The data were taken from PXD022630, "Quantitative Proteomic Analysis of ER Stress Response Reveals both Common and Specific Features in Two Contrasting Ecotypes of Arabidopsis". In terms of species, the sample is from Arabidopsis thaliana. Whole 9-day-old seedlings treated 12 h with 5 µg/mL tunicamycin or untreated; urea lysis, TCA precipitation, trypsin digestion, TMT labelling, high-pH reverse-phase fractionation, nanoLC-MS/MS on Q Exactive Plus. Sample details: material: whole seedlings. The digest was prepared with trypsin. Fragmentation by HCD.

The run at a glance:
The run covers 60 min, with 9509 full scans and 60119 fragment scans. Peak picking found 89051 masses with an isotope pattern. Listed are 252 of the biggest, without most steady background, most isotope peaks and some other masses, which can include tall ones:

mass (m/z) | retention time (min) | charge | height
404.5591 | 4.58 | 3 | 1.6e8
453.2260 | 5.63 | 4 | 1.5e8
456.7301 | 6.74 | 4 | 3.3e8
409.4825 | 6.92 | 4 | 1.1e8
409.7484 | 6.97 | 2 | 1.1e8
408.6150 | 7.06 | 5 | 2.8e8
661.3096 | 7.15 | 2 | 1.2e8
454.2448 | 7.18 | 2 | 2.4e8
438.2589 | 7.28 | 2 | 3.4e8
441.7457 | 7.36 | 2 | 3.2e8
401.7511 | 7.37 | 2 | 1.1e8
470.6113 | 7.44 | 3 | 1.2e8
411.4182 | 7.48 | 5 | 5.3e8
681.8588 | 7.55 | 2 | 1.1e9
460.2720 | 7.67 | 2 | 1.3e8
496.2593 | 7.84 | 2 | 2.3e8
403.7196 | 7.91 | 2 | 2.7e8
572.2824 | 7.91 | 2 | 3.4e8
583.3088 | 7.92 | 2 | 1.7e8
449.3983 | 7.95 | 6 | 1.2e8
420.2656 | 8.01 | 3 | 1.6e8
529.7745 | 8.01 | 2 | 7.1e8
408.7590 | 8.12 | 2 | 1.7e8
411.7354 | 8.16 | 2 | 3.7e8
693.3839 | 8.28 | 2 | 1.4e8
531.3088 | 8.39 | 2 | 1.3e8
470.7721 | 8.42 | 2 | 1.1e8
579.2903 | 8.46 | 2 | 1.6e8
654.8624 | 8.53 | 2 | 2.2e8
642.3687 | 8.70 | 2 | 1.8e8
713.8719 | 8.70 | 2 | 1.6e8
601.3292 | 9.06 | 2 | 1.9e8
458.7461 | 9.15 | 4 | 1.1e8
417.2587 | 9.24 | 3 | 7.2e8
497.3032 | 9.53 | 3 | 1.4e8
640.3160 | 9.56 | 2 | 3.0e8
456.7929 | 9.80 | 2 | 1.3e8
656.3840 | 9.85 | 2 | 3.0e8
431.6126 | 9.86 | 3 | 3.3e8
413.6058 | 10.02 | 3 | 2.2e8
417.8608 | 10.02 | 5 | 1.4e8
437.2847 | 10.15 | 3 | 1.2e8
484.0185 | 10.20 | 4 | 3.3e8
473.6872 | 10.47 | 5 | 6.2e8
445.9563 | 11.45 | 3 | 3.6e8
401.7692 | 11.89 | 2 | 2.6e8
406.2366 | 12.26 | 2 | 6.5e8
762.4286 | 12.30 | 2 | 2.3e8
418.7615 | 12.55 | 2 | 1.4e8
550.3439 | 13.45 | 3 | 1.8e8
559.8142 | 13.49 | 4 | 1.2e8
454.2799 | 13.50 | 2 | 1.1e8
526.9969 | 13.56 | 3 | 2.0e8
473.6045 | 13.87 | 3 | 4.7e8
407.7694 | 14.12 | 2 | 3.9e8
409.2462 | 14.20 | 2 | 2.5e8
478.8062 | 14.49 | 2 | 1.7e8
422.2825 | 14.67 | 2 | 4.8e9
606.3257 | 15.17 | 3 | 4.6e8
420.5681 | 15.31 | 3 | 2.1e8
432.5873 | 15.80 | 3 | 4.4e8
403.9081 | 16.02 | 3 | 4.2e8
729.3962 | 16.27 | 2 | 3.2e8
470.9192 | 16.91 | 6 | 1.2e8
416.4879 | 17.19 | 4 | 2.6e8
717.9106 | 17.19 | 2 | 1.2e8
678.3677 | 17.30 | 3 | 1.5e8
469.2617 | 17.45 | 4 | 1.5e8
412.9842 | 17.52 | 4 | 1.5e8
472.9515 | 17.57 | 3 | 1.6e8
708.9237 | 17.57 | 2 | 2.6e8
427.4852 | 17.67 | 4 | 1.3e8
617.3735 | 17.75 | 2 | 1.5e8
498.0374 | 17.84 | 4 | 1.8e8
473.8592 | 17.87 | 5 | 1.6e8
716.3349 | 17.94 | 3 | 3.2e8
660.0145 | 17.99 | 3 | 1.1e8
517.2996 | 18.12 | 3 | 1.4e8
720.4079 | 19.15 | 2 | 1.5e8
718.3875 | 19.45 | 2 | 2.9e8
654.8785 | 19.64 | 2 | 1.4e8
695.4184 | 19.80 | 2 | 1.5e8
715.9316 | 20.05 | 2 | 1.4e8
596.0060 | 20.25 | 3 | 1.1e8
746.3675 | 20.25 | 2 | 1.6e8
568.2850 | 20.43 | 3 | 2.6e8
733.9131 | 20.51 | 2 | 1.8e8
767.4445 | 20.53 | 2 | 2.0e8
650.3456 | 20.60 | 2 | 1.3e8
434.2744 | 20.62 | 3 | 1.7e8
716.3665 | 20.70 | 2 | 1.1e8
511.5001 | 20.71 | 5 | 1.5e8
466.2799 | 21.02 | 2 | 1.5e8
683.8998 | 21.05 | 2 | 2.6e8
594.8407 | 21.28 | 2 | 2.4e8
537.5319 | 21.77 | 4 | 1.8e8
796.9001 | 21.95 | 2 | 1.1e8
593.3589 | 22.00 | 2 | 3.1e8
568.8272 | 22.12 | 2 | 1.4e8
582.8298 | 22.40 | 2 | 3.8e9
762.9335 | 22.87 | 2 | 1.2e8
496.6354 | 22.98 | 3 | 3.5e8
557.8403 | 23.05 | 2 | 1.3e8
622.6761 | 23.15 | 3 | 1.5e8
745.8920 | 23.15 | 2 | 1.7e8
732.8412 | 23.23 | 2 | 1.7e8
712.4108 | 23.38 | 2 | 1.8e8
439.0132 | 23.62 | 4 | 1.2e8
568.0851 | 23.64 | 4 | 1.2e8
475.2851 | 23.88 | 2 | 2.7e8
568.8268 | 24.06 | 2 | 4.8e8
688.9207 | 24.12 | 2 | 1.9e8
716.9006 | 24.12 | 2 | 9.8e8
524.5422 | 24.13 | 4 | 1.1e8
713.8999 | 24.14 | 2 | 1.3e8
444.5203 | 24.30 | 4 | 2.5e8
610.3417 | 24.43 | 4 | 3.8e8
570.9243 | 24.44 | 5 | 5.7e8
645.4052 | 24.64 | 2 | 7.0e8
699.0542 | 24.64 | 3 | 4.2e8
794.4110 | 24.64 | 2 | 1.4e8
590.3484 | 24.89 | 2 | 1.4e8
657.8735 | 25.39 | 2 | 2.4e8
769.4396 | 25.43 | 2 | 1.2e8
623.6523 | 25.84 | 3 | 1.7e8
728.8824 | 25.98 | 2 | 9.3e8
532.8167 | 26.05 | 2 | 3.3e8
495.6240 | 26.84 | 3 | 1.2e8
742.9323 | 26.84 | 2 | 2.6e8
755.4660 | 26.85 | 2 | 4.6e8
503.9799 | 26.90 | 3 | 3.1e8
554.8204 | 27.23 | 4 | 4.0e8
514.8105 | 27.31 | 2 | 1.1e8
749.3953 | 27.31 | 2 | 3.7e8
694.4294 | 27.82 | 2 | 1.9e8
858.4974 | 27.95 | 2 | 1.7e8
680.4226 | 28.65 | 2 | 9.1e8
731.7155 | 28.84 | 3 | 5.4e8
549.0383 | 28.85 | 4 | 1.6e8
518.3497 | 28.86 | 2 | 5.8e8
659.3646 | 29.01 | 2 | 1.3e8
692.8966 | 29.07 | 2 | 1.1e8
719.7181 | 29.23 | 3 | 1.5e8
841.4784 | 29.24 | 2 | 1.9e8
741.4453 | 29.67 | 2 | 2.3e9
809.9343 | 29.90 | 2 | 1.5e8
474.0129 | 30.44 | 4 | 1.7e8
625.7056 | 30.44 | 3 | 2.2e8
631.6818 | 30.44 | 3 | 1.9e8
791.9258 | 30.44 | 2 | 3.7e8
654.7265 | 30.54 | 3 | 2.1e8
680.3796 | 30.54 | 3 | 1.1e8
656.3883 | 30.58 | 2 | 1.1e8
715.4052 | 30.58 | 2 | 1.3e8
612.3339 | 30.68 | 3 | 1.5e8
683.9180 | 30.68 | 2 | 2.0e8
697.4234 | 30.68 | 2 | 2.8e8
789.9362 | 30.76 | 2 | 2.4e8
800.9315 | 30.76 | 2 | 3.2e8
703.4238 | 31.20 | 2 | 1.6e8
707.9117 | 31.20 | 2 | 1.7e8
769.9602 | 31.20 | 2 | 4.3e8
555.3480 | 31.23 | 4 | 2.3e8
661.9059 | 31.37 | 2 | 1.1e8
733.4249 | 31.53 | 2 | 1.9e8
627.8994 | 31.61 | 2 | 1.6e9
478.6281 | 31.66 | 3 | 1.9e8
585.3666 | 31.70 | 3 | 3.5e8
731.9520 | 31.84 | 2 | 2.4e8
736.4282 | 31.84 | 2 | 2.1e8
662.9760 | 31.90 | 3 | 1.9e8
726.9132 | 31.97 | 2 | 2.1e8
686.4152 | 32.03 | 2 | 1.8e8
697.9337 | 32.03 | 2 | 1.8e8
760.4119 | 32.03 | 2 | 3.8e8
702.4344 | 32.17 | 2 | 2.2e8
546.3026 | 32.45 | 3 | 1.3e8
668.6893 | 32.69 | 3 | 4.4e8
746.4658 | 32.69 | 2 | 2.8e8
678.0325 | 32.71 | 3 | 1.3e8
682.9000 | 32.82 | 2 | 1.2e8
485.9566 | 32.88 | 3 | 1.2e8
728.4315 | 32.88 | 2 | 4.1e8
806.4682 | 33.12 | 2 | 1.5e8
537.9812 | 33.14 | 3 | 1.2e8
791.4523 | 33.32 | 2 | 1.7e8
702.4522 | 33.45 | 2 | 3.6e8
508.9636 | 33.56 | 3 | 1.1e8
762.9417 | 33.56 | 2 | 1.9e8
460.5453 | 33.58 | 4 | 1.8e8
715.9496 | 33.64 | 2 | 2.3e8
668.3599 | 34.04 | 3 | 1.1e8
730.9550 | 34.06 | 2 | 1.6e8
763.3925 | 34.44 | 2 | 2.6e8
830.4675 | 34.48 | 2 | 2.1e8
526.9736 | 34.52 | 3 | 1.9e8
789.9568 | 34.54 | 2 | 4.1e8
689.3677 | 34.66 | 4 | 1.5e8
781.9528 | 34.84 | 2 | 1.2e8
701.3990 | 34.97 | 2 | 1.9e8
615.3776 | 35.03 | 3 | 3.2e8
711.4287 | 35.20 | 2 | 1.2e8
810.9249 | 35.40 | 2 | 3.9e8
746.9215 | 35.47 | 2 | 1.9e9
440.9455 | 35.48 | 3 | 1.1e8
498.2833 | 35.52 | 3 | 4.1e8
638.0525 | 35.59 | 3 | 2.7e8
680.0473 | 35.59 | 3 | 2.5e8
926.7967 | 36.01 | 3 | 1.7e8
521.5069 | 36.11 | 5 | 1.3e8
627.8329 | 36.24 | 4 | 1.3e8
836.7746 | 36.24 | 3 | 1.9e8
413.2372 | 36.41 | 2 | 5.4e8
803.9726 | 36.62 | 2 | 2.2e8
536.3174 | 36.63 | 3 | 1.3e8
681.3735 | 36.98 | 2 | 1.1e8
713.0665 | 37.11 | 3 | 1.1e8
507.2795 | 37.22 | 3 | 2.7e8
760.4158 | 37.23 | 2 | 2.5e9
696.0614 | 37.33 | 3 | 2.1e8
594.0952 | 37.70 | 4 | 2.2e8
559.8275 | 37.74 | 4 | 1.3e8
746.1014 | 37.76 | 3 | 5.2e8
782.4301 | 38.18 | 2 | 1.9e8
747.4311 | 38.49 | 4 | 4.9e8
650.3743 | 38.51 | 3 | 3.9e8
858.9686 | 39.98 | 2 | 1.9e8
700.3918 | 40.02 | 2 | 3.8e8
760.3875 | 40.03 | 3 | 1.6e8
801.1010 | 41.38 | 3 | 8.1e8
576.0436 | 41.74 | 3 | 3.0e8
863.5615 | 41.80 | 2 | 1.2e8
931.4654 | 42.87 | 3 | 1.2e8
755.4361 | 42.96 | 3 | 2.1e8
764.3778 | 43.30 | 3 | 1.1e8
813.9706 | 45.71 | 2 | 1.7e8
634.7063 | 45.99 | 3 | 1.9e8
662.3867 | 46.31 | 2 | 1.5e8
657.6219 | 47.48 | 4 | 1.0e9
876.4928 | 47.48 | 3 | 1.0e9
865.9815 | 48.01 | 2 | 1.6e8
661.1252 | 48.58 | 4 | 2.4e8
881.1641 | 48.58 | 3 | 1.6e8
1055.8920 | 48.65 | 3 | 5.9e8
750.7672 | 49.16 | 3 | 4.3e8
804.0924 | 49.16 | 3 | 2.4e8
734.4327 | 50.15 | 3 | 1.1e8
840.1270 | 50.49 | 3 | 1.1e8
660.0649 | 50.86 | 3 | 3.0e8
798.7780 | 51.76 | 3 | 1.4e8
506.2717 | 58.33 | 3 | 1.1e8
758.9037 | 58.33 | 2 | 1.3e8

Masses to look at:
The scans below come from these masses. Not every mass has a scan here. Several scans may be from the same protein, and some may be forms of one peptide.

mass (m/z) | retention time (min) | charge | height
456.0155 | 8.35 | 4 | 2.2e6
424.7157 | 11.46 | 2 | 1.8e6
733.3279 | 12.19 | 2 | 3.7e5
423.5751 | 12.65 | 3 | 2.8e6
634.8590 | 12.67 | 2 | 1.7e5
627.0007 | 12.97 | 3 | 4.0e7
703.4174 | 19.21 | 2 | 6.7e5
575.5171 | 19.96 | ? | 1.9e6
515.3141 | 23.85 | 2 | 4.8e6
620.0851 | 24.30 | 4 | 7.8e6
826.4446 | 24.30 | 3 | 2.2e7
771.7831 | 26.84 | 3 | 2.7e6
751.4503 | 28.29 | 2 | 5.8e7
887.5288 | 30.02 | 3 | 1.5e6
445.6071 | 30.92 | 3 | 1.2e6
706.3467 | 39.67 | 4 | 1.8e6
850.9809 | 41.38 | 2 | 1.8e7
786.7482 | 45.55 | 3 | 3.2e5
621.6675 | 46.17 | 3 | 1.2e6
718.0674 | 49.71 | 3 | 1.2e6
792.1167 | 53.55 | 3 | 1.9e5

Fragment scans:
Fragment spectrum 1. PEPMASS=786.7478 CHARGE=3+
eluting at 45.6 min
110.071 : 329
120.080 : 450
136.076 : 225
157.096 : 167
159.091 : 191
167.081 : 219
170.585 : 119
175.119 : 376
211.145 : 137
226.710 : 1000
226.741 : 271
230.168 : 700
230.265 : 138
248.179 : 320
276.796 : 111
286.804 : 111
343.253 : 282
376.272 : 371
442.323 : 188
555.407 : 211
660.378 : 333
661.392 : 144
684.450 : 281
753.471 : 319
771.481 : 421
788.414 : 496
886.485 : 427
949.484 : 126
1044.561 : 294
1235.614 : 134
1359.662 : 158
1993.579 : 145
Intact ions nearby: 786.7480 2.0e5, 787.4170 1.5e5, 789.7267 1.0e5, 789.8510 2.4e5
Candidate: (+229.16)-IVLESPMPSMGTPEPLFQR
Assignment confidence: high, 99%
From: Golgin candidate 6 (GC6, B0F9L4)
Marked peaks: y1 175.119, y5 660.378, y7 886.485, y9 1044.561, y12 1359.662, b1 343.253, b2 442.323, b3 555.407, b4 684.450, b5 771.481, b5-18 753.471, int(PL) 211.145, F immonium 120.080, whole tag 230.168, y5+i 661.392

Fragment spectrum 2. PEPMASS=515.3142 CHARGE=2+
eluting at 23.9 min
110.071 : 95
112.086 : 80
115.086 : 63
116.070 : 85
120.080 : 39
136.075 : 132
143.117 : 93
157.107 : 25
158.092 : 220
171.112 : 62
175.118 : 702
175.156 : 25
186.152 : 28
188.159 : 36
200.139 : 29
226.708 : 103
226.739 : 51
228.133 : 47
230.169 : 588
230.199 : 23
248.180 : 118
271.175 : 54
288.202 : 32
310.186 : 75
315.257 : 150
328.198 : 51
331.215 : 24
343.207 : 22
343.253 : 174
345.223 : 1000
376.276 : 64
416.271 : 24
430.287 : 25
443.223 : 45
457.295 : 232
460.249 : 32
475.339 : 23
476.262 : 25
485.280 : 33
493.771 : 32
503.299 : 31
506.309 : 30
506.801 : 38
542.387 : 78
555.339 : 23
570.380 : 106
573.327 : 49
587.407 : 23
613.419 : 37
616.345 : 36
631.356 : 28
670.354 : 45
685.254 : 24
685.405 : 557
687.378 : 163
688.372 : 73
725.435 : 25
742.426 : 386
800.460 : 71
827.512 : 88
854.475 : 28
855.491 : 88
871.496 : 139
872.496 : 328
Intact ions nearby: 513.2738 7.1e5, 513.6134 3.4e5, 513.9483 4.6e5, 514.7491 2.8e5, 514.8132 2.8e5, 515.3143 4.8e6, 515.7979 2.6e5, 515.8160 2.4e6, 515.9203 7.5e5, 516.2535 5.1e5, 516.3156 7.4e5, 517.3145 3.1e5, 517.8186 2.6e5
Candidate: (+229.16)-INLDGLR
Assignment confidence: low, 45%
Lower-ranked matches: (+229.16)-LNLDGIR (low, 45%)
Mass alone cannot separate the I and L versions.
From: ADP-ribosyl cyclase/cyclic ADP-ribose hydrolase (AN1_LOCUS4804, A0A654EKG4)
Marked peaks (best match): y1 175.118, y2 288.202, y3 345.223, y4 460.249, y5 573.327, y6 687.378, b1 343.253, b2 457.295, b3 570.380, b4 685.405, b5 742.426, y1-18 157.107, y1-17 158.092, y2-17 271.175, y3-17 328.198, y4-17 443.223, y6-17 670.354, a1 315.257, a3 542.387, precursor-18(2+) 506.309, precursor-17(2+) 506.801, int(GL-28) 143.117, int(GL) 171.112, int(NL-28) 200.139, int(NL) 228.133, R-17 immonium 112.086, whole tag 230.169, y6+i 688.372

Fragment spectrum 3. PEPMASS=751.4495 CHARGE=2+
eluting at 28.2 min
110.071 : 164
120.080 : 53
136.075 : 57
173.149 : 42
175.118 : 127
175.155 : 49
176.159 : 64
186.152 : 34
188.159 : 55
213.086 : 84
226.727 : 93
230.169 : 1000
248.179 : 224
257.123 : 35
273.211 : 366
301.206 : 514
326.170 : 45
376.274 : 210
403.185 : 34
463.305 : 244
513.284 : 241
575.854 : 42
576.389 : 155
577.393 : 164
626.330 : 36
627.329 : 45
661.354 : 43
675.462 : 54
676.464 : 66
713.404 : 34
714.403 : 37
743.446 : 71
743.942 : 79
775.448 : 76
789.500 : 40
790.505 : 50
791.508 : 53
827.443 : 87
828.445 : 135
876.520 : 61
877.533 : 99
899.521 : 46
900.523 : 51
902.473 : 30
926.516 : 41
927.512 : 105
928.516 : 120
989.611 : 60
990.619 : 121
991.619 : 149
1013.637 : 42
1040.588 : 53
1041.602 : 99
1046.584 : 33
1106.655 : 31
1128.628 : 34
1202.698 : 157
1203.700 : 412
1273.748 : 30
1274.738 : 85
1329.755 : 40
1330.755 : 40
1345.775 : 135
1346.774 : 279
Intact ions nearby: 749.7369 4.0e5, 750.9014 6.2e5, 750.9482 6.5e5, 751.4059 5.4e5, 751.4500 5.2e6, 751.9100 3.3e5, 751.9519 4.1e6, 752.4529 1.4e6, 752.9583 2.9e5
Candidate: (+229.16)-APDLSNVISK(+229.16)
Assignment confidence: high, 99%
From: Nascent polypeptide-associated complex subunit alpha-like protein 1 (At3g12390, Q9LHG9)
Marked peaks: y1 376.274, y2 463.305, y3 576.389, y4 675.462, y5 789.500, y7 989.611, b1 301.206, b3 513.284, b5 713.404, b6 827.443, b7 926.516, a1 273.211, int(PDL) 326.170, whole tag 230.169

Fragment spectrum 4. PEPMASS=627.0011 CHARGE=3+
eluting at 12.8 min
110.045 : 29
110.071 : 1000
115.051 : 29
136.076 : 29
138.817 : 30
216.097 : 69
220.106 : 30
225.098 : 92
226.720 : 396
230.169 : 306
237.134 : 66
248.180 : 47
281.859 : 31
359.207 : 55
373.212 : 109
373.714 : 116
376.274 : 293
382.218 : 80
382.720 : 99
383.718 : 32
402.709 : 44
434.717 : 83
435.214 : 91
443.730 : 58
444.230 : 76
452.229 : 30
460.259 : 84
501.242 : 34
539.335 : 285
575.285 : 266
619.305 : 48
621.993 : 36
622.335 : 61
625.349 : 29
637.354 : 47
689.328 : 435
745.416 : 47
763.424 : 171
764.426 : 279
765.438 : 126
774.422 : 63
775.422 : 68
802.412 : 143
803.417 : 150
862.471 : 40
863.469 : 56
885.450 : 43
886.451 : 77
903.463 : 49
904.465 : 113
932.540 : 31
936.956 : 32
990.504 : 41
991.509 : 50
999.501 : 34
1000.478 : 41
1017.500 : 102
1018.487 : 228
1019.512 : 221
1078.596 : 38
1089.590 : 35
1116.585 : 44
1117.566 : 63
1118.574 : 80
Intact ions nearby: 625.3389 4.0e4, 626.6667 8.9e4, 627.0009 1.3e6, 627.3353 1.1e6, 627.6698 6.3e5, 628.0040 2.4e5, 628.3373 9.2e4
Candidate: (+229.16)-ETN(+0.98)NLTNVHSYK(+229.16)
Assignment confidence: fairly high, 90%
Lower-ranked matches: (+229.16)-ETNN(+0.98)LTNVHSYK(+229.16) (very low, 5%)
Positional isomers that this scan does not fully resolve.
From: Large ribosomal subunit protein eL28z (RPL28A, O82204)
Marked peaks (best match): y1 376.274, y2 539.335, y4 763.424, y4(2+) 382.218, b1 359.207, b2 460.259, b3 575.285, b4 689.328, b5 802.412, b6 903.463, b7 1017.500, b8 1116.585, y4-18 745.416, y4-18(2+) 373.212, b6-18 885.450, b7-18 999.501, b7-17 1000.478, a5 774.422, int(TN) 216.097, int(HS) 225.098, int(VH) 237.134, int(TNVH) 452.229, H immonium 110.071, Y immonium 136.076, whole tag 230.169

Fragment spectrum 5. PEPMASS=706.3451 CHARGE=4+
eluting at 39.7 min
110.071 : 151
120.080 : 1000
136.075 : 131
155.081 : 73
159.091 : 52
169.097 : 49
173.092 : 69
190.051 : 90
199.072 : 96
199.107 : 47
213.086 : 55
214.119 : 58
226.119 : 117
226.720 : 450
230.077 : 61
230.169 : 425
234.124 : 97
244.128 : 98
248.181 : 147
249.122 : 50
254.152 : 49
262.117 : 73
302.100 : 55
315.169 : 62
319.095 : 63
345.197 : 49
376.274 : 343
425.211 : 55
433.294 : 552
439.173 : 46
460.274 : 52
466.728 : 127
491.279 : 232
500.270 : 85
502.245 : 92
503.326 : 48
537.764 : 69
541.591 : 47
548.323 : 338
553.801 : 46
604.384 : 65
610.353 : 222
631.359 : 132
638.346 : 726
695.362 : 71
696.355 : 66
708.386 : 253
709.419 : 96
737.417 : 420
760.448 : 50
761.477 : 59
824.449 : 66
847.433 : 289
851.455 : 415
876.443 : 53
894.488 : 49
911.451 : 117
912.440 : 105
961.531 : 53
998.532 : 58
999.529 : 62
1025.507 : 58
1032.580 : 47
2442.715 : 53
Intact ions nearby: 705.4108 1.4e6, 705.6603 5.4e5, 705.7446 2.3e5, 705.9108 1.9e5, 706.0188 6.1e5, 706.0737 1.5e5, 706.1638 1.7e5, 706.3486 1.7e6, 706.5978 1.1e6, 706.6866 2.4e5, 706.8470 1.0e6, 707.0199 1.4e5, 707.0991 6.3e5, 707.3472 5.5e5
Candidate: (+229.16)-GFGFVNFNDEGAATAAISEM(+15.99)DGK(+229.16)
Assignment confidence: fairly high, 90%
From: Glycine-rich RNA-binding protein 2, mitochondrial (RBG2, Q9SVM8)
Marked peaks: y1 376.274, y2 433.294, y3 548.323, y4 695.362, b3 491.279, b4 638.346, b5 737.417, b6 851.455, b7 998.532, y4-64 631.359, y6-64 847.433, y12-18(2+) 696.355, a4 610.353, a5 709.419, int(AT-18) 155.081, int(AT) 173.092, int(VN) 214.119, int(AAT-18) 226.119, int(ND) 230.077, int(NF-28) 234.124, int(AAT) 244.128, int(NF) 262.117, int(DEG) 302.100, int(AATA) 315.169, F immonium 120.080, whole tag 230.169, b7+i 999.529

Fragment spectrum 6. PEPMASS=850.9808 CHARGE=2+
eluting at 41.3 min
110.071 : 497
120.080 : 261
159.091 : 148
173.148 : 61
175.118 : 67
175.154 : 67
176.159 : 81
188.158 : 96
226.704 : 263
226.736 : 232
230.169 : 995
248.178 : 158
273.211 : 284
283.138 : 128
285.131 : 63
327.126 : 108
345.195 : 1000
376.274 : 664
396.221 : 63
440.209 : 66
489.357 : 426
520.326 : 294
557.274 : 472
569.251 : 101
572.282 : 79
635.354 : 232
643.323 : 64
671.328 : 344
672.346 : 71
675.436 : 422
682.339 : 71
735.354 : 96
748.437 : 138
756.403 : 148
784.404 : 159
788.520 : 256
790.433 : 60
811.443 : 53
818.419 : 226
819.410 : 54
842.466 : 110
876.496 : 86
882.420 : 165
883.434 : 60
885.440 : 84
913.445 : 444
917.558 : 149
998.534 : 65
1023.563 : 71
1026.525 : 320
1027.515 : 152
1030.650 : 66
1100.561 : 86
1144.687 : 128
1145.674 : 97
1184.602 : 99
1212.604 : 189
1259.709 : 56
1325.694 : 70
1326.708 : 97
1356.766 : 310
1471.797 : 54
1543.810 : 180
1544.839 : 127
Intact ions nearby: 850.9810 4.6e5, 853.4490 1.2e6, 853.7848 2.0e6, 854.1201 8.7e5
Candidate: (+229.16)-DPDNLELWLK(+229.16)
Assignment confidence: high, 99%
From: Oxaloacetate tautomerase FAHD1, mitochondrial (FAHD1, Q93ZE5)
Marked peaks: y1 376.274, y2 489.357, y3 675.436, y4 788.520, y5 917.558, y6 1030.650, y7 1144.687, y8 1259.709, y9 1356.766, b1 345.195, b3 557.274, b5 784.404, b6 913.445, b7 1026.525, b8 1212.604, b9 1325.694, a5 756.403, a6 885.440, a7 998.534, a8 1184.602, precursor-17(2+) 842.466, int(PDN) 327.126, int(PDNL) 440.209, int(PDNLE) 569.251, int(PDNLEL) 682.339, W immonium 159.091, whole tag 230.169, b7+i 1027.515, y7+i 1145.674, b9+i 1326.708

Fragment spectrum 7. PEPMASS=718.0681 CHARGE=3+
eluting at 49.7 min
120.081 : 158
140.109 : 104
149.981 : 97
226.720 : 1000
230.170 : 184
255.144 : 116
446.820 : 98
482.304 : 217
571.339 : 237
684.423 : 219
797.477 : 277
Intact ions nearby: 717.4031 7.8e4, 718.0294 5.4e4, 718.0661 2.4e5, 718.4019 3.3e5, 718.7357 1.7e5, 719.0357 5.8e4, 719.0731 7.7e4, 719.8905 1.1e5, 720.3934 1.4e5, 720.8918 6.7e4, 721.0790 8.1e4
Candidate: (+229.16)-NINLLSLDENPFAPIPR
Assignment confidence: fairly high, 90%
From: Probable phosphoinositide phosphatase SAC9 (SAC9, Q7XZU0)
Marked peaks: y4 482.304, b3 571.339, b4 684.423, b5 797.477, y2-17 255.144, F immonium 120.081, whole tag 230.170

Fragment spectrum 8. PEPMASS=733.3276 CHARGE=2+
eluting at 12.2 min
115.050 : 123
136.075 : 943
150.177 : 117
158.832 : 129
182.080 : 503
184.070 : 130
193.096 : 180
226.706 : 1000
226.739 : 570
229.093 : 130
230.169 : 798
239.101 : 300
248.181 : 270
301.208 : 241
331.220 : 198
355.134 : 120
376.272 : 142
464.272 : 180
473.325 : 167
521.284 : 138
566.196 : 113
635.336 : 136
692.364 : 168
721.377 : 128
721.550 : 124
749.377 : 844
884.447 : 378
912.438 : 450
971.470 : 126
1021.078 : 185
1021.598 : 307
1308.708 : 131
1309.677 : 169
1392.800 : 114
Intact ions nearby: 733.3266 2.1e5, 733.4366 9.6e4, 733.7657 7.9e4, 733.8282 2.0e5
Candidate: (+229.16)-AYGGGGGYSGGGGGY
Assignment confidence: high, 99%
From: Glycine-rich RNA-binding protein 2, mitochondrial (RBG2, Q9SVM8)
Marked peaks: y1 182.080, y2 239.101, b1 301.208, b2 464.272, b3 521.284, b5 635.336, b6 692.364, b7 749.377, b8 912.438, a7 721.377, a8 884.447, int(GG) 115.050, int(GGGG) 229.093, Y immonium 136.075, whole tag 230.169

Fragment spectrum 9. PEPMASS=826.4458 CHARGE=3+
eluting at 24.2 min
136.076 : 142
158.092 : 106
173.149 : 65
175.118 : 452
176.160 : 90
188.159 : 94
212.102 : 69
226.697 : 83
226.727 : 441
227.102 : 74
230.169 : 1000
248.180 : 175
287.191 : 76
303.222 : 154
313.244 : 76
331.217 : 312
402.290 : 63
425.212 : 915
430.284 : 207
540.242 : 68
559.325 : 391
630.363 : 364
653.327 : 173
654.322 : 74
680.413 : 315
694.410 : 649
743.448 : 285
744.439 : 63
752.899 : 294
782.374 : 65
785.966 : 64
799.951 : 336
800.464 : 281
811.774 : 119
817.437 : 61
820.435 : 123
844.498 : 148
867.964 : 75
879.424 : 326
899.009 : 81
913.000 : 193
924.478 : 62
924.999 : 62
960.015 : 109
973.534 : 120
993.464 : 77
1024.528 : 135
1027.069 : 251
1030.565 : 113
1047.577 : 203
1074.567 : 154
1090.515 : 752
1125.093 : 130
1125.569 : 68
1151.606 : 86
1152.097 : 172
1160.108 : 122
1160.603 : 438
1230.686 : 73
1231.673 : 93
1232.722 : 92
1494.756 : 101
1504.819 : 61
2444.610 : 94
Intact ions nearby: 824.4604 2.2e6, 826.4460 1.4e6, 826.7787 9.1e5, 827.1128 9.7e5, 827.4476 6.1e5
Candidate: (+229.16)-TVEALTEGK(+229.16)PNPEIDSYR
Assignment confidence: high, 99%
From: SEC1 family transport protein SLY1 (SLY1, Q9SL48)
Marked peaks: y1 175.118, y3 425.212, y4 540.242, y5 653.327, y6 782.374, y7 879.424, y8 993.464, y9 1090.515, y11 1504.819, y11(2+) 752.899, y12(2+) 817.437, y13(2+) 867.964, y14(2+) 924.478, y15(2+) 960.015, y16(2+) 1024.528, b1 331.217, b2 430.284, b3 559.325, b4 630.363, b5 743.448, b6 844.498, b7 973.534, b8 1030.565, b9(2+) 694.410, b11(2+) 799.951, b13(2+) 913.000, b15(2+) 1027.069, b17(2+) 1152.097, y1-17 158.092, a1 303.222, a2 402.290, precursor-18(3+) 820.435, int(PN) 212.102, int(PE) 227.102, Y immonium 136.076, whole tag 230.169, y5+i 654.322, b5+i 744.439, b11(2+)+i 800.464

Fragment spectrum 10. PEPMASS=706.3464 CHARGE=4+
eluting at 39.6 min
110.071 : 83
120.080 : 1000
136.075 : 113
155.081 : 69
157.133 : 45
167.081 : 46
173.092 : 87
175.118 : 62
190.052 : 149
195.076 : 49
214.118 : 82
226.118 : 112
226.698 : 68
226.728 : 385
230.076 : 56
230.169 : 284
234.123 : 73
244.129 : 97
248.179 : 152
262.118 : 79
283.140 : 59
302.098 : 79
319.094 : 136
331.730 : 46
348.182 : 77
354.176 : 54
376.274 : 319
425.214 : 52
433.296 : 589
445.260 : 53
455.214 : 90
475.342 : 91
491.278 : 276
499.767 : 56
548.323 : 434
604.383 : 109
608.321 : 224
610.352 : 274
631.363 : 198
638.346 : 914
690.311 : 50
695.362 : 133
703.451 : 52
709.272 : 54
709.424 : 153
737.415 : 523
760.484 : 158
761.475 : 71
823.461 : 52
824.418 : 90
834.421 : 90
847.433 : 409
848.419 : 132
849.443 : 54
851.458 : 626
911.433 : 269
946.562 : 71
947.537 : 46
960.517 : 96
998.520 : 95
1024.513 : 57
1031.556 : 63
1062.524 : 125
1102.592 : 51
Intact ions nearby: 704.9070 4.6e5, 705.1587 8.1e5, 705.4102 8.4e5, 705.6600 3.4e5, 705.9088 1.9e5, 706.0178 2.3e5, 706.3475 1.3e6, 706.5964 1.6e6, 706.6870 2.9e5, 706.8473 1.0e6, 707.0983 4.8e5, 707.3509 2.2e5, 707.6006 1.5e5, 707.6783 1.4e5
Same precursor as scan 5 and at about the same time. Shared peaks include that scan's b4, b5, b6, b7, y1, y2, y3 and y4.
Candidate: (+229.16)-GFGFVNFNDEGAATAAISEM(+15.99)DGK(+229.16)
Assignment confidence: high, 99%
From: Glycine-rich RNA-binding protein 2, mitochondrial (RBG2, Q9SVM8)
Marked peaks: y1 376.274, y2 433.296, y3 548.323, y4 695.362, y4(2+) 348.182, y6 911.433, y7 1024.513, b3 491.278, b4 638.346, b5 737.415, b6 851.458, b7 998.520, y4-64 631.363, y6-64 847.433, y7-64 960.517, y8-64 1031.556, y9-64 1102.592, a4 610.352, a5 709.424, a6 823.461, int(AT-18) 155.081, int(AT) 173.092, int(VN) 214.118, int(AAT-18) 226.118, int(ND) 230.076, int(NF-28) 234.123, int(AAT) 244.129, int(NF) 262.118, int(DEG) 302.098, F immonium 120.080, whole tag 230.169

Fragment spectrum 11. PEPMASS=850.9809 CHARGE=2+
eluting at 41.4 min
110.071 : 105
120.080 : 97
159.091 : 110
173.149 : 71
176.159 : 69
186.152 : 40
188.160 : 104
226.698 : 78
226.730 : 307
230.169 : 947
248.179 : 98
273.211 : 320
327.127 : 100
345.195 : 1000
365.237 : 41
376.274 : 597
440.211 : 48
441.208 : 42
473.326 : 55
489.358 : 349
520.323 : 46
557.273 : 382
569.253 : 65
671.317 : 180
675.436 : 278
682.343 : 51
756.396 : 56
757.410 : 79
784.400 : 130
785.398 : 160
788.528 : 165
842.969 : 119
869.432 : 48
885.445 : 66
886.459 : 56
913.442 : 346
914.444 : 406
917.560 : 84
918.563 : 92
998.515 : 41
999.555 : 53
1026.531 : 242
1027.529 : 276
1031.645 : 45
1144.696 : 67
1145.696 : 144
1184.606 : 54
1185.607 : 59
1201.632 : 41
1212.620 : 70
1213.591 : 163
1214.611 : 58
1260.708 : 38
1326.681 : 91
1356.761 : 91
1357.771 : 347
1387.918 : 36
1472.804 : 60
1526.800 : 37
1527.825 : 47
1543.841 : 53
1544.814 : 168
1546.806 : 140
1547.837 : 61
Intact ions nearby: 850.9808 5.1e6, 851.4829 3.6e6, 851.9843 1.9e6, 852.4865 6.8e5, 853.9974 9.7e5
The same precursor as scan 6 and at about the same time. Recurring here: that scan's b7, y1, y2, y3, y4, y5, y7 and y9.
Candidate: (+229.16)-DPDNLELWLK(+229.16)
Assignment confidence: high, 99%
From: Oxaloacetate tautomerase FAHD1, mitochondrial (FAHD1, Q93ZE5)
Marked peaks: y1 376.274, y2 489.358, y3 675.436, y4 788.528, y5 917.560, y7 1144.696, y9 1356.761, b1 345.195, b3 557.273, b4 671.317, b5 784.400, b6 913.442, b7 1026.531, a5 756.396, a6 885.445, int(PDN) 327.127, int(PDNL) 440.211, int(PDNLE) 569.253, int(PDNLEL) 682.343, W immonium 159.091, whole tag 230.169, a6+i 886.459, y5+i 918.563, b7+i 1027.529

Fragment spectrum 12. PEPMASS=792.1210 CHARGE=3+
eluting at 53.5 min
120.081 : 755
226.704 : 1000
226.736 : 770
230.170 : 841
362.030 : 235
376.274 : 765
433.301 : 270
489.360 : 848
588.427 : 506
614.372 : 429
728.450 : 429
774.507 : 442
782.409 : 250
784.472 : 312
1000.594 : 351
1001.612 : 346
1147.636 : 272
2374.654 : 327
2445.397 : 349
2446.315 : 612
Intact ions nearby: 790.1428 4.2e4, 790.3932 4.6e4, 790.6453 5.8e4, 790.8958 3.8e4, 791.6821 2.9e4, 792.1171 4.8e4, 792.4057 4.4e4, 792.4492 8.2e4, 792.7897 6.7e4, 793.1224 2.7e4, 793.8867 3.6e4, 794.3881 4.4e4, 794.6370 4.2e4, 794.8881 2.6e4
Candidate: (+229.16)-ISPSLGTFDLNPEWVIK(+229.16)
Assignment confidence: fairly high, 90%
From: Calmodulin-binding heat-shock protein (Q9FHQ0)
Marked peaks: y1 376.274, y2 489.360, y3 588.427, y4 774.507, y6 1000.594, b4 614.372, b6 784.472, b9 1147.636, F immonium 120.081, whole tag 230.170, y6+i 1001.612

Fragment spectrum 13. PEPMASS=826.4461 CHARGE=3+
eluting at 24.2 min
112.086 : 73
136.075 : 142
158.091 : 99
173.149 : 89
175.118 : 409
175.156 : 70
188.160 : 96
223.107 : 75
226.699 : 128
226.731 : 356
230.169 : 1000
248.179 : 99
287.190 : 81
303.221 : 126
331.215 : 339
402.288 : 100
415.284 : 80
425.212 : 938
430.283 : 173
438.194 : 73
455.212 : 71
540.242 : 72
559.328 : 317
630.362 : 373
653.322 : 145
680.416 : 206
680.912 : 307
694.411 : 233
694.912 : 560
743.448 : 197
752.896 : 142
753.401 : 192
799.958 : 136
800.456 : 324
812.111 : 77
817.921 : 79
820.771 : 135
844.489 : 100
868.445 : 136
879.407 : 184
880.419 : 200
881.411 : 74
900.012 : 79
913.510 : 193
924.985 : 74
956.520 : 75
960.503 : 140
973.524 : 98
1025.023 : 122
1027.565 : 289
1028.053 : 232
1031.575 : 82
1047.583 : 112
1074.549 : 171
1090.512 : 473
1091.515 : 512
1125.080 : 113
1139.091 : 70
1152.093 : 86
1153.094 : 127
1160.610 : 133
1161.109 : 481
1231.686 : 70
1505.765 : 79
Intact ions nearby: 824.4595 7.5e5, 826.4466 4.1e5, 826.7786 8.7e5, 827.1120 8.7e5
Same precursor as scan 9 and at about the same time. Recurring here: that scan's b17(2+), y1, y3, y4, y5, y7, y9 and y11(2+).
Candidate: (+229.16)-TVEALTEGK(+229.16)PNPEIDSYR
Assignment confidence: high, 99%
From: SEC1 family transport protein SLY1 (SLY1, Q9SL48)
Marked peaks: y1 175.118, y3 425.212, y4 540.242, y5 653.322, y7 879.407, y9 1090.512, y11(2+) 752.896, b1 331.215, b2 430.283, b3 559.328, b4 630.362, b5 743.448, b6 844.489, b7 973.524, b9(2+) 694.411, b11(2+) 799.958, b17(2+) 1152.093, y1-17 158.091, a1 303.221, a2 402.288, precursor-17(3+) 820.771, int(PNPE) 438.194, int(PEID) 455.212, R-17 immonium 112.086, Y immonium 136.075, whole tag 230.169, y11(2+)+i 753.401, y7+i 880.419, y7+2i 881.411, y9+i 1091.515

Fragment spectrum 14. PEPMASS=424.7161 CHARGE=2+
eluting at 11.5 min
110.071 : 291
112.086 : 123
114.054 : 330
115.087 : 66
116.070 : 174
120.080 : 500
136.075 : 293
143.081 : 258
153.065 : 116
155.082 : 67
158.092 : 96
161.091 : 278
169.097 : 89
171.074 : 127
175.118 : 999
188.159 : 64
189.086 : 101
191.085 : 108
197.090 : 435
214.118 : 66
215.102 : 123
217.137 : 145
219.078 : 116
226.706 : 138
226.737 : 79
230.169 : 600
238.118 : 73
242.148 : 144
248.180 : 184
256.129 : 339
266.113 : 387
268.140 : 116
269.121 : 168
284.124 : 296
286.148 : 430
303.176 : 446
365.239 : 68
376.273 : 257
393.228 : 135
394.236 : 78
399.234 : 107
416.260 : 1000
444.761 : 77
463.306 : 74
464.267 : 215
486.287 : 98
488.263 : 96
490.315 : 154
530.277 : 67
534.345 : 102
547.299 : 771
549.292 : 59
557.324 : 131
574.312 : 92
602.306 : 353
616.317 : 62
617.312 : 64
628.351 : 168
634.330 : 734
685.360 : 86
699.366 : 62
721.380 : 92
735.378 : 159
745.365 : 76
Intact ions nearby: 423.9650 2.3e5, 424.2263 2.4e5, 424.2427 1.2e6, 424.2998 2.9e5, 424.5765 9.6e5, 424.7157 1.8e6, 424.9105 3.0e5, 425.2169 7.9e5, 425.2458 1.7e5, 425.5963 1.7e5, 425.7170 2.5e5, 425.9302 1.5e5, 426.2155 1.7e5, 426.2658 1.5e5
Candidate: (+42.01)-ATSMIQR
Assignment confidence: high, 99%
From: Oxaloacetate tautomerase FAHD1, mitochondrial (FAHD1, Q93ZE5) (or a close relative)
Marked peaks: y1 175.118, y2 303.176, y3 416.260, y4 547.299, y5 634.330, y6 735.378, b1 114.054, b2 215.102, y1-17 158.092, y2-17 286.148, y3-17 399.234, y4-17 530.277, y5-18 616.317, b2-18 197.090, b3-18 284.124, int(TS-28) 161.091, int(TS-18) 171.074, int(TS) 189.086, int(SM-28) 191.085, int(SM) 219.078, int(IQ) 242.148, R-17 immonium 112.086

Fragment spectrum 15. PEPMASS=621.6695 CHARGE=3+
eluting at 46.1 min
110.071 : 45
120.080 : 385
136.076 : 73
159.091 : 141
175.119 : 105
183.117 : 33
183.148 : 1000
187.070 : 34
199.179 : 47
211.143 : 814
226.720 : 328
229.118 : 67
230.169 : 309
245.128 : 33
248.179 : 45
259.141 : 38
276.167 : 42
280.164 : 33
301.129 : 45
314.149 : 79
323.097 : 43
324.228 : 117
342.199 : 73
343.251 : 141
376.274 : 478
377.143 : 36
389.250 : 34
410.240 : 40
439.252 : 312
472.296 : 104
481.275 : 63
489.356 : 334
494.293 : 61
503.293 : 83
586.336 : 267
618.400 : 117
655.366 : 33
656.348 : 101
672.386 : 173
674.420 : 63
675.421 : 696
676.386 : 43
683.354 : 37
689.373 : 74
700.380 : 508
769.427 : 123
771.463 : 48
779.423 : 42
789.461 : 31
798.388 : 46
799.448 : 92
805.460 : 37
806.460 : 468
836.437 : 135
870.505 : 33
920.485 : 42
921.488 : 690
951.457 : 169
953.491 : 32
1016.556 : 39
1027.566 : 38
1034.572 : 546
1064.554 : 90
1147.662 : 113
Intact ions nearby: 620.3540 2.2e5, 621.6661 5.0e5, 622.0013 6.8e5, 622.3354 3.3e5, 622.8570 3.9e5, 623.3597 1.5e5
Candidate: (+229.16)-LENNVIDFWNITR
Assignment confidence: high, 99%
From: Probable phosphoinositide phosphatase SAC9 (SAC9, Q7XZU0)
Marked peaks: y1 175.119, y2 276.167, y3 389.250, y4 503.293, y5 689.373, y6 836.437, y7 951.457, y8 1064.554, b1 343.251, b2 472.296, b3 586.336, b4 700.380, b5 799.448, b7 1027.566, y2-17 259.141, b4-17 683.354, a4 672.386, a5 771.463, F immonium 120.080, W immonium 159.091, whole tag 230.169

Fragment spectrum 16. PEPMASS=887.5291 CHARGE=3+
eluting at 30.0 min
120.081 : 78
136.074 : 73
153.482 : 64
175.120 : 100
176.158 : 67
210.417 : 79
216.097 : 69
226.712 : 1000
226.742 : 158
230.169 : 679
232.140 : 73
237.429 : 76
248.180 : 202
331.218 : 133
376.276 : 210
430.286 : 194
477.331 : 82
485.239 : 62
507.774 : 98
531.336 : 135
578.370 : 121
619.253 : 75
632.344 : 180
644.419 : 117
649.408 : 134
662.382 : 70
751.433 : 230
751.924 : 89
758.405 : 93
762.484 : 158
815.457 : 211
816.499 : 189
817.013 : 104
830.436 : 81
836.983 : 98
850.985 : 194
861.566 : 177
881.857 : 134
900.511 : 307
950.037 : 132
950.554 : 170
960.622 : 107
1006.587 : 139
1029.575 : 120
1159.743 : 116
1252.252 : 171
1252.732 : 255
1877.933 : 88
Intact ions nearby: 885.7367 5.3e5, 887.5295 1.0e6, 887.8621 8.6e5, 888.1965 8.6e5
Candidate: (+229.16)-TVTIQAADK(+229.16)DQAVVLATTK(+229.16)
Assignment confidence: high, 99%
From: Large ribosomal subunit protein eL28z (RPL28A, O82204)
Marked peaks: y1 376.276, y2 477.331, y3 578.370, y4 649.408, y5 762.484, y6 861.566, y7 960.622, y9 1159.743, y11(2+) 816.499, b1 331.218, b2 430.286, b3 531.336, b4 644.419, b8 1029.575, b10(2+) 751.433, b11(2+) 815.457, b12(2+) 850.985, b13(2+) 900.511, b14(2+) 950.037, b15(2+) 1006.587, precursor-17(3+) 881.857, whole tag 230.169, b10(2+)+i 751.924, y11(2+)+i 817.013, b14(2+)+i 950.554

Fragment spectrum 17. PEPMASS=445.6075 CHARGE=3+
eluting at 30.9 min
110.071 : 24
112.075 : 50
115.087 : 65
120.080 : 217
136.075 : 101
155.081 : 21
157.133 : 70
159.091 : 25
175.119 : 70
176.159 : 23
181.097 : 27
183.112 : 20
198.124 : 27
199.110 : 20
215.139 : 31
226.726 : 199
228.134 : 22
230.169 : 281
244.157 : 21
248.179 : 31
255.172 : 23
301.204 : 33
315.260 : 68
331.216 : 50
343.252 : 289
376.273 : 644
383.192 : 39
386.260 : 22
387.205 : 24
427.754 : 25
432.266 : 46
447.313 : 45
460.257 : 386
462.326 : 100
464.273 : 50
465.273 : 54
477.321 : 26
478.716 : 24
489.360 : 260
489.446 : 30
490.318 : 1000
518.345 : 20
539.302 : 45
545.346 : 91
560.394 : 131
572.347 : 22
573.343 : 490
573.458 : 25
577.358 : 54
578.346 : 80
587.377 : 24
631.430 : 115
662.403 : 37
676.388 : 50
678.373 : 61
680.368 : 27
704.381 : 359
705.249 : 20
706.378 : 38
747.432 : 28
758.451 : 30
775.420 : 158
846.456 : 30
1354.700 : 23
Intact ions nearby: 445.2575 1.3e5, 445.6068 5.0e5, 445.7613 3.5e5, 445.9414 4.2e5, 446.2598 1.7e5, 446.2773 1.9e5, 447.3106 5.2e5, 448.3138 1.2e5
Candidate: (+229.16)-TELMAALK(+229.16)
Assignment confidence: high, 99%
From: SEC1 family transport protein SLY1 (SLY1, Q9SL48)
Marked peaks: y1 376.273, y2 489.360, y3 560.394, y4 631.430, b1 331.216, b2 460.257, b3 573.343, b4 704.381, b5 775.420, b6 846.456, a2 432.266, a3 545.346, a4 676.388, a5 747.432, int(LMAA) 387.205, whole tag 230.169

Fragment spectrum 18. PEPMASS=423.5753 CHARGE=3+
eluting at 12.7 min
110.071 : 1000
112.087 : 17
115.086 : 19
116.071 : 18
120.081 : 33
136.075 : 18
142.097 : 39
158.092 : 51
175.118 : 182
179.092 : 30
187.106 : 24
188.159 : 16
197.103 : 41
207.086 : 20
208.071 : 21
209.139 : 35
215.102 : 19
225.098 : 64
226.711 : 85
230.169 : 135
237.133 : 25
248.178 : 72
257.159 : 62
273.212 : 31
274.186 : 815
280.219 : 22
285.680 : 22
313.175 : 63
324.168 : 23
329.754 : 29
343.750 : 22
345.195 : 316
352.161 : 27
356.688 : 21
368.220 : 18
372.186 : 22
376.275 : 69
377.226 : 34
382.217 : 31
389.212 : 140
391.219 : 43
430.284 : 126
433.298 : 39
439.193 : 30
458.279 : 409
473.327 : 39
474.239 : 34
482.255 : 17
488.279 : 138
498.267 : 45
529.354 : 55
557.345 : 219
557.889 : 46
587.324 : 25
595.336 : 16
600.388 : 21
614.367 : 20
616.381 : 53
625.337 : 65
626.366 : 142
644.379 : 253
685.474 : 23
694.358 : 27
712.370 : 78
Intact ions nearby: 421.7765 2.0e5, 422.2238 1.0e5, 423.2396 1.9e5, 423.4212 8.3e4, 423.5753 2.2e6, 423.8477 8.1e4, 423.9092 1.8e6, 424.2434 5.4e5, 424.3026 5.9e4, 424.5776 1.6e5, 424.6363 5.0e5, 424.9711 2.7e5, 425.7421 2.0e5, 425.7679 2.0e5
Candidate: (+229.16)-DLVSHVDVR
Assignment confidence: high, 99%
From: hypothetical protein (AT9943_LOCUS10479, A0A7G2EJF0)
Marked peaks: y1 175.118, y2 274.186, y3 389.212, y4 488.279, y5 625.337, y5(2+) 313.175, y6 712.370, y6(2+) 356.688, b1 345.195, b2 458.279, b3 557.345, b4 644.379, b5(2+) 391.219, b7(2+) 498.267, y1-17 158.092, y2-17 257.159, y3-17 372.186, y6-18 694.358, b4-18 626.366, b5-18(2+) 382.217, a2 430.284, a3 529.354, a4 616.381, int(VS) 187.106, int(SH-28) 197.103, int(SH-18) 207.086, int(HV-28) 209.139, int(VD) 215.102, int(SH) 225.098, int(HV) 237.133, int(VSH) 324.168, int(HVD) 352.161, int(SHVD) 439.193, H immonium 110.071, R-17 immonium 112.087, whole tag 230.169

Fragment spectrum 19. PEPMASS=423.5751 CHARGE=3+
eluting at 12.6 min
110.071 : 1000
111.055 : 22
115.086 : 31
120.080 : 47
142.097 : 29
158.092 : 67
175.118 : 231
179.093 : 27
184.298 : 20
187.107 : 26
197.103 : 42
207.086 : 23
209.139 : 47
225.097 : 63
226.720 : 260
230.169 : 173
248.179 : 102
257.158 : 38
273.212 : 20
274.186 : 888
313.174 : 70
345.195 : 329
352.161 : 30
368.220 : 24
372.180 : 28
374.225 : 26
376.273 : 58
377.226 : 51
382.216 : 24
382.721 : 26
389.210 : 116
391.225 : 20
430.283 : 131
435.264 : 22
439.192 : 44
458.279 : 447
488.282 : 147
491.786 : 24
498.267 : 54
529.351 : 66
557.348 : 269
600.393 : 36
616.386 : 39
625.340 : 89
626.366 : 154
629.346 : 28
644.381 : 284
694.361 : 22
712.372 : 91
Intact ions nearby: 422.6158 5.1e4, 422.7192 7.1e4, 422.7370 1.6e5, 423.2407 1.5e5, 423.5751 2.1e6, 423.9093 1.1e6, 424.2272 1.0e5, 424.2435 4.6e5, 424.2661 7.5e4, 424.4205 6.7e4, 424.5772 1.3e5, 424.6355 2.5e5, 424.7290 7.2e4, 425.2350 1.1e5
The same precursor as scan 18 and at about the same time. Recurring here: scan 18's b7(2+), y1, y2, y3, y4, y5, y5(2+) and y6.
Candidate: (+229.16)-DLVSHVDVR
Assignment confidence: high, 99%
From: hypothetical protein (AT9943_LOCUS10479, A0A7G2EJF0)
Marked peaks: y1 175.118, y2 274.186, y3 389.210, y4 488.282, y5 625.340, y5(2+) 313.174, y6 712.372, b1 345.195, b2 458.279, b3 557.348, b4 644.381, b5(2+) 391.225, b7(2+) 498.267, y1-17 158.092, y2-17 257.158, y6-18 694.361, b4-18 626.366, b5-18(2+) 382.216, a2 430.283, a3 529.351, a4 616.386, int(VS) 187.107, int(SH-28) 197.103, int(SH-18) 207.086, int(SH) 225.097, int(HVD) 352.161, int(SHVD) 439.192, H immonium 110.071, whole tag 230.169

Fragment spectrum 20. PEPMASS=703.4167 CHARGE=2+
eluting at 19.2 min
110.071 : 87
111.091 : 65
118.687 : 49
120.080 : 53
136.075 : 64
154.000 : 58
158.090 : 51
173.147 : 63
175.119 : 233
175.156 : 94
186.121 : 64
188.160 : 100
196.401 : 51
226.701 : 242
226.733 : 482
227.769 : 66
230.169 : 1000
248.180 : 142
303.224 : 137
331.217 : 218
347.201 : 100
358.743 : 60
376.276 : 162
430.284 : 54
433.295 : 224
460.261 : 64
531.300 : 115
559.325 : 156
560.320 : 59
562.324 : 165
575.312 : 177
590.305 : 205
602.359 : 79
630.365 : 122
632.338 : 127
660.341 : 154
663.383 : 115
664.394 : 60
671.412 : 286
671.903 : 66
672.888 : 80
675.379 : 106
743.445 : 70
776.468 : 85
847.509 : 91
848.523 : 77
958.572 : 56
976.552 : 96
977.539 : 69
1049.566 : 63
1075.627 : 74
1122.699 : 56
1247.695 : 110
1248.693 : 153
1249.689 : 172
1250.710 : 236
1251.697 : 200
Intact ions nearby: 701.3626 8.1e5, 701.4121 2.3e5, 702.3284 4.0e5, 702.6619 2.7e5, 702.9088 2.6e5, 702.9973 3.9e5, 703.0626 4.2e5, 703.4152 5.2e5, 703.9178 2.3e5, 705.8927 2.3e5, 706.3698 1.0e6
Compared with scan 9, this peptide measures about 1071.50 Da lighter. The peaks in common include scan 9's b1, b2, b3, b4 and b5.
Candidate: (+229.16)-TVEALTEGK(+229.16)
Assignment confidence: high, 99%
From: SEC1 family transport protein SLY1 (SLY1, Q9SL48)
Marked peaks: y1 376.276, y2 433.295, y4 663.383, y5 776.468, y6 847.509, y7 976.552, y8 1075.627, b1 331.217, b2 430.284, b3 559.325, b4 630.365, b5 743.445, a1 303.224, whole tag 230.169, b3+i 560.320, y4+i 664.394, y6+i 848.523, y7+i 977.539

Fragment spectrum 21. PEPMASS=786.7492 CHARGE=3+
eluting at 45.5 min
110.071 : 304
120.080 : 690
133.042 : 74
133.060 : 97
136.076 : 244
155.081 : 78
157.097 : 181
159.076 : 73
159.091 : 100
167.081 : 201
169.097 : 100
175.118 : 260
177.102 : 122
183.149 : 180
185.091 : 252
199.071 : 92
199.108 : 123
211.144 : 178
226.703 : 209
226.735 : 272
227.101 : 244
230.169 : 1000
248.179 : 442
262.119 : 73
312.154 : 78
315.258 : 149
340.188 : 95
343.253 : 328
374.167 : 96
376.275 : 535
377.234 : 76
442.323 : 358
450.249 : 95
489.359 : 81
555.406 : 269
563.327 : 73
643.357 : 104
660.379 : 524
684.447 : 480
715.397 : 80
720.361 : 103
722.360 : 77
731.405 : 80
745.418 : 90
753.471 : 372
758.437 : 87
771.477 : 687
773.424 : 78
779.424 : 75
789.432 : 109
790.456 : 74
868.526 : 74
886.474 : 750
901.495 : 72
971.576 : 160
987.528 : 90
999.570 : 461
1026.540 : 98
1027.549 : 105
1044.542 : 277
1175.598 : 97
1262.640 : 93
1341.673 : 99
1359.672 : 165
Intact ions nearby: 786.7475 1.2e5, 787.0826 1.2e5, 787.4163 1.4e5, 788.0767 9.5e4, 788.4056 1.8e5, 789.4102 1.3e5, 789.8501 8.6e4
Same precursor as scan 1 and at about the same time. Shared peaks include that scan's b3, b4, b5, y1, y5, y7, y9 and y12.
Candidate: (+229.16)-IVLESPMPSMGTPEPLFQR
Assignment confidence: high, 99%
From: Golgin candidate 6 (GC6, B0F9L4)
Marked peaks: y1 175.118, y3 450.249, y4 563.327, y5 660.379, y6 789.432, y7 886.474, y8 987.528, y9 1044.542, y10 1175.598, y12 1359.672, b1 343.253, b2 442.323, b3 555.406, b4 684.447, b5 771.477, b6 868.526, b7 999.570, y5-17 643.357, y9-18 1026.540, y12-18 1341.673, b5-18 753.471, a1 315.258, a7 971.576, int(SP-28) 157.097, int(GT) 159.076, int(SP-18) 167.081, int(PL-28) 183.149, int(SP) 185.091, int(TP) 199.108, int(PL) 211.144, int(PE) 227.101, int(EPL) 340.188, F immonium 120.080, whole tag 230.169, y9-18+i 1027.549

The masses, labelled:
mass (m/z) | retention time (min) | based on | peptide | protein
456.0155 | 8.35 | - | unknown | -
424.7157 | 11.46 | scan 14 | (+42.01)-ATSMIQR | FAHD1 (or a close relative)
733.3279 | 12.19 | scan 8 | (+229.16)-AYGGGGGYSGGGGGY | RBG2
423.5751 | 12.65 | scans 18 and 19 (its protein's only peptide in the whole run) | (+229.16)-DLVSHVDVR | hypothetical protein (A0A7G2EJF0) (rests on one peptide)
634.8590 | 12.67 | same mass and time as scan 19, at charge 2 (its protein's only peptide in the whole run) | (+229.16)-DLVSHVDVR | hypothetical protein (A0A7G2EJF0) (rests on one peptide)
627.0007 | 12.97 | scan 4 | (+229.16)-ETN(+0.98)NLTNVHSYK(+229.16) (site uncertain) | RPL28A
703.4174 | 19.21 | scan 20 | (+229.16)-TVEALTEGK(+229.16) | SLY1
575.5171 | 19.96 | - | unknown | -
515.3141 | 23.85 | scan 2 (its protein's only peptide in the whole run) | (+229.16)-INLDGLR (I or L uncertain) | ADP-ribosyl cyclase/cyclic ADP-ribose hydrolase (A0A654EKG4) (rests on one peptide)
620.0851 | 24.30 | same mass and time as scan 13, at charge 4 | (+229.16)-TVEALTEGK(+229.16)PNPEIDSYR | SLY1
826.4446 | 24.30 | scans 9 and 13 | (+229.16)-TVEALTEGK(+229.16)PNPEIDSYR | SLY1
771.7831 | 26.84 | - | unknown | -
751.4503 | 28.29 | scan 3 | (+229.16)-APDLSNVISK(+229.16) | At3g12390
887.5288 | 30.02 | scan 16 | (+229.16)-TVTIQAADK(+229.16)DQAVVLATTK(+229.16) | RPL28A
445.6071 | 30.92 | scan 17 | (+229.16)-TELMAALK(+229.16) | SLY1
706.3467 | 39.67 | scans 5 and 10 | (+229.16)-GFGFVNFNDEGAATAAISEM(+15.99)DGK(+229.16) | RBG2
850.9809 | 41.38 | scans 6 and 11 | (+229.16)-DPDNLELWLK(+229.16) | FAHD1
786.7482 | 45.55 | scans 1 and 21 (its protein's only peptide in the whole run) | (+229.16)-IVLESPMPSMGTPEPLFQR | GC6 (rests on one peptide)
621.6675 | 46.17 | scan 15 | (+229.16)-LENNVIDFWNITR | SAC9
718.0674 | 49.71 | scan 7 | (+229.16)-NINLLSLDENPFAPIPR | SAC9
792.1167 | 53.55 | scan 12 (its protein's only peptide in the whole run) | (+229.16)-ISPSLGTFDLNPEWVIK(+229.16) | Calmodulin-binding heat-shock protein (Q9FHQ0) (rests on one peptide)

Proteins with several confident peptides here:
- Scans 4 and 16: 2 peptides of Large ribosomal subunit protein eL28z (RPL28A, O82204). These scans cover residues 36-47 and 56-74 of its 143 residues.
- Scans 5, 8 and 10: 2 peptides of Glycine-rich RNA-binding protein 2, mitochondrial (RBG2, Q9SVM8). These scans cover residues 77-99 and 120-134 of its 158 residues.
- Scans 6, 11 and 14: 2 peptides of Oxaloacetate tautomerase FAHD1, mitochondrial (FAHD1, Q93ZE5). These scans cover residues 2-8 and 138-147 of its 223 residues. 1 of the peptides could also come from a close relative.
- Scans 7 and 15: 2 peptides of Probable phosphoinositide phosphatase SAC9 (SAC9, Q7XZU0). These scans cover residues 1060-1072 and 1390-1406 of its 1630 residues.
- Scans 9, 13, 17 and 20: 3 peptides of SEC1 family transport protein SLY1 (SLY1, Q9SL48). These scans cover residues 407-414 and 518-535 of its 627 residues.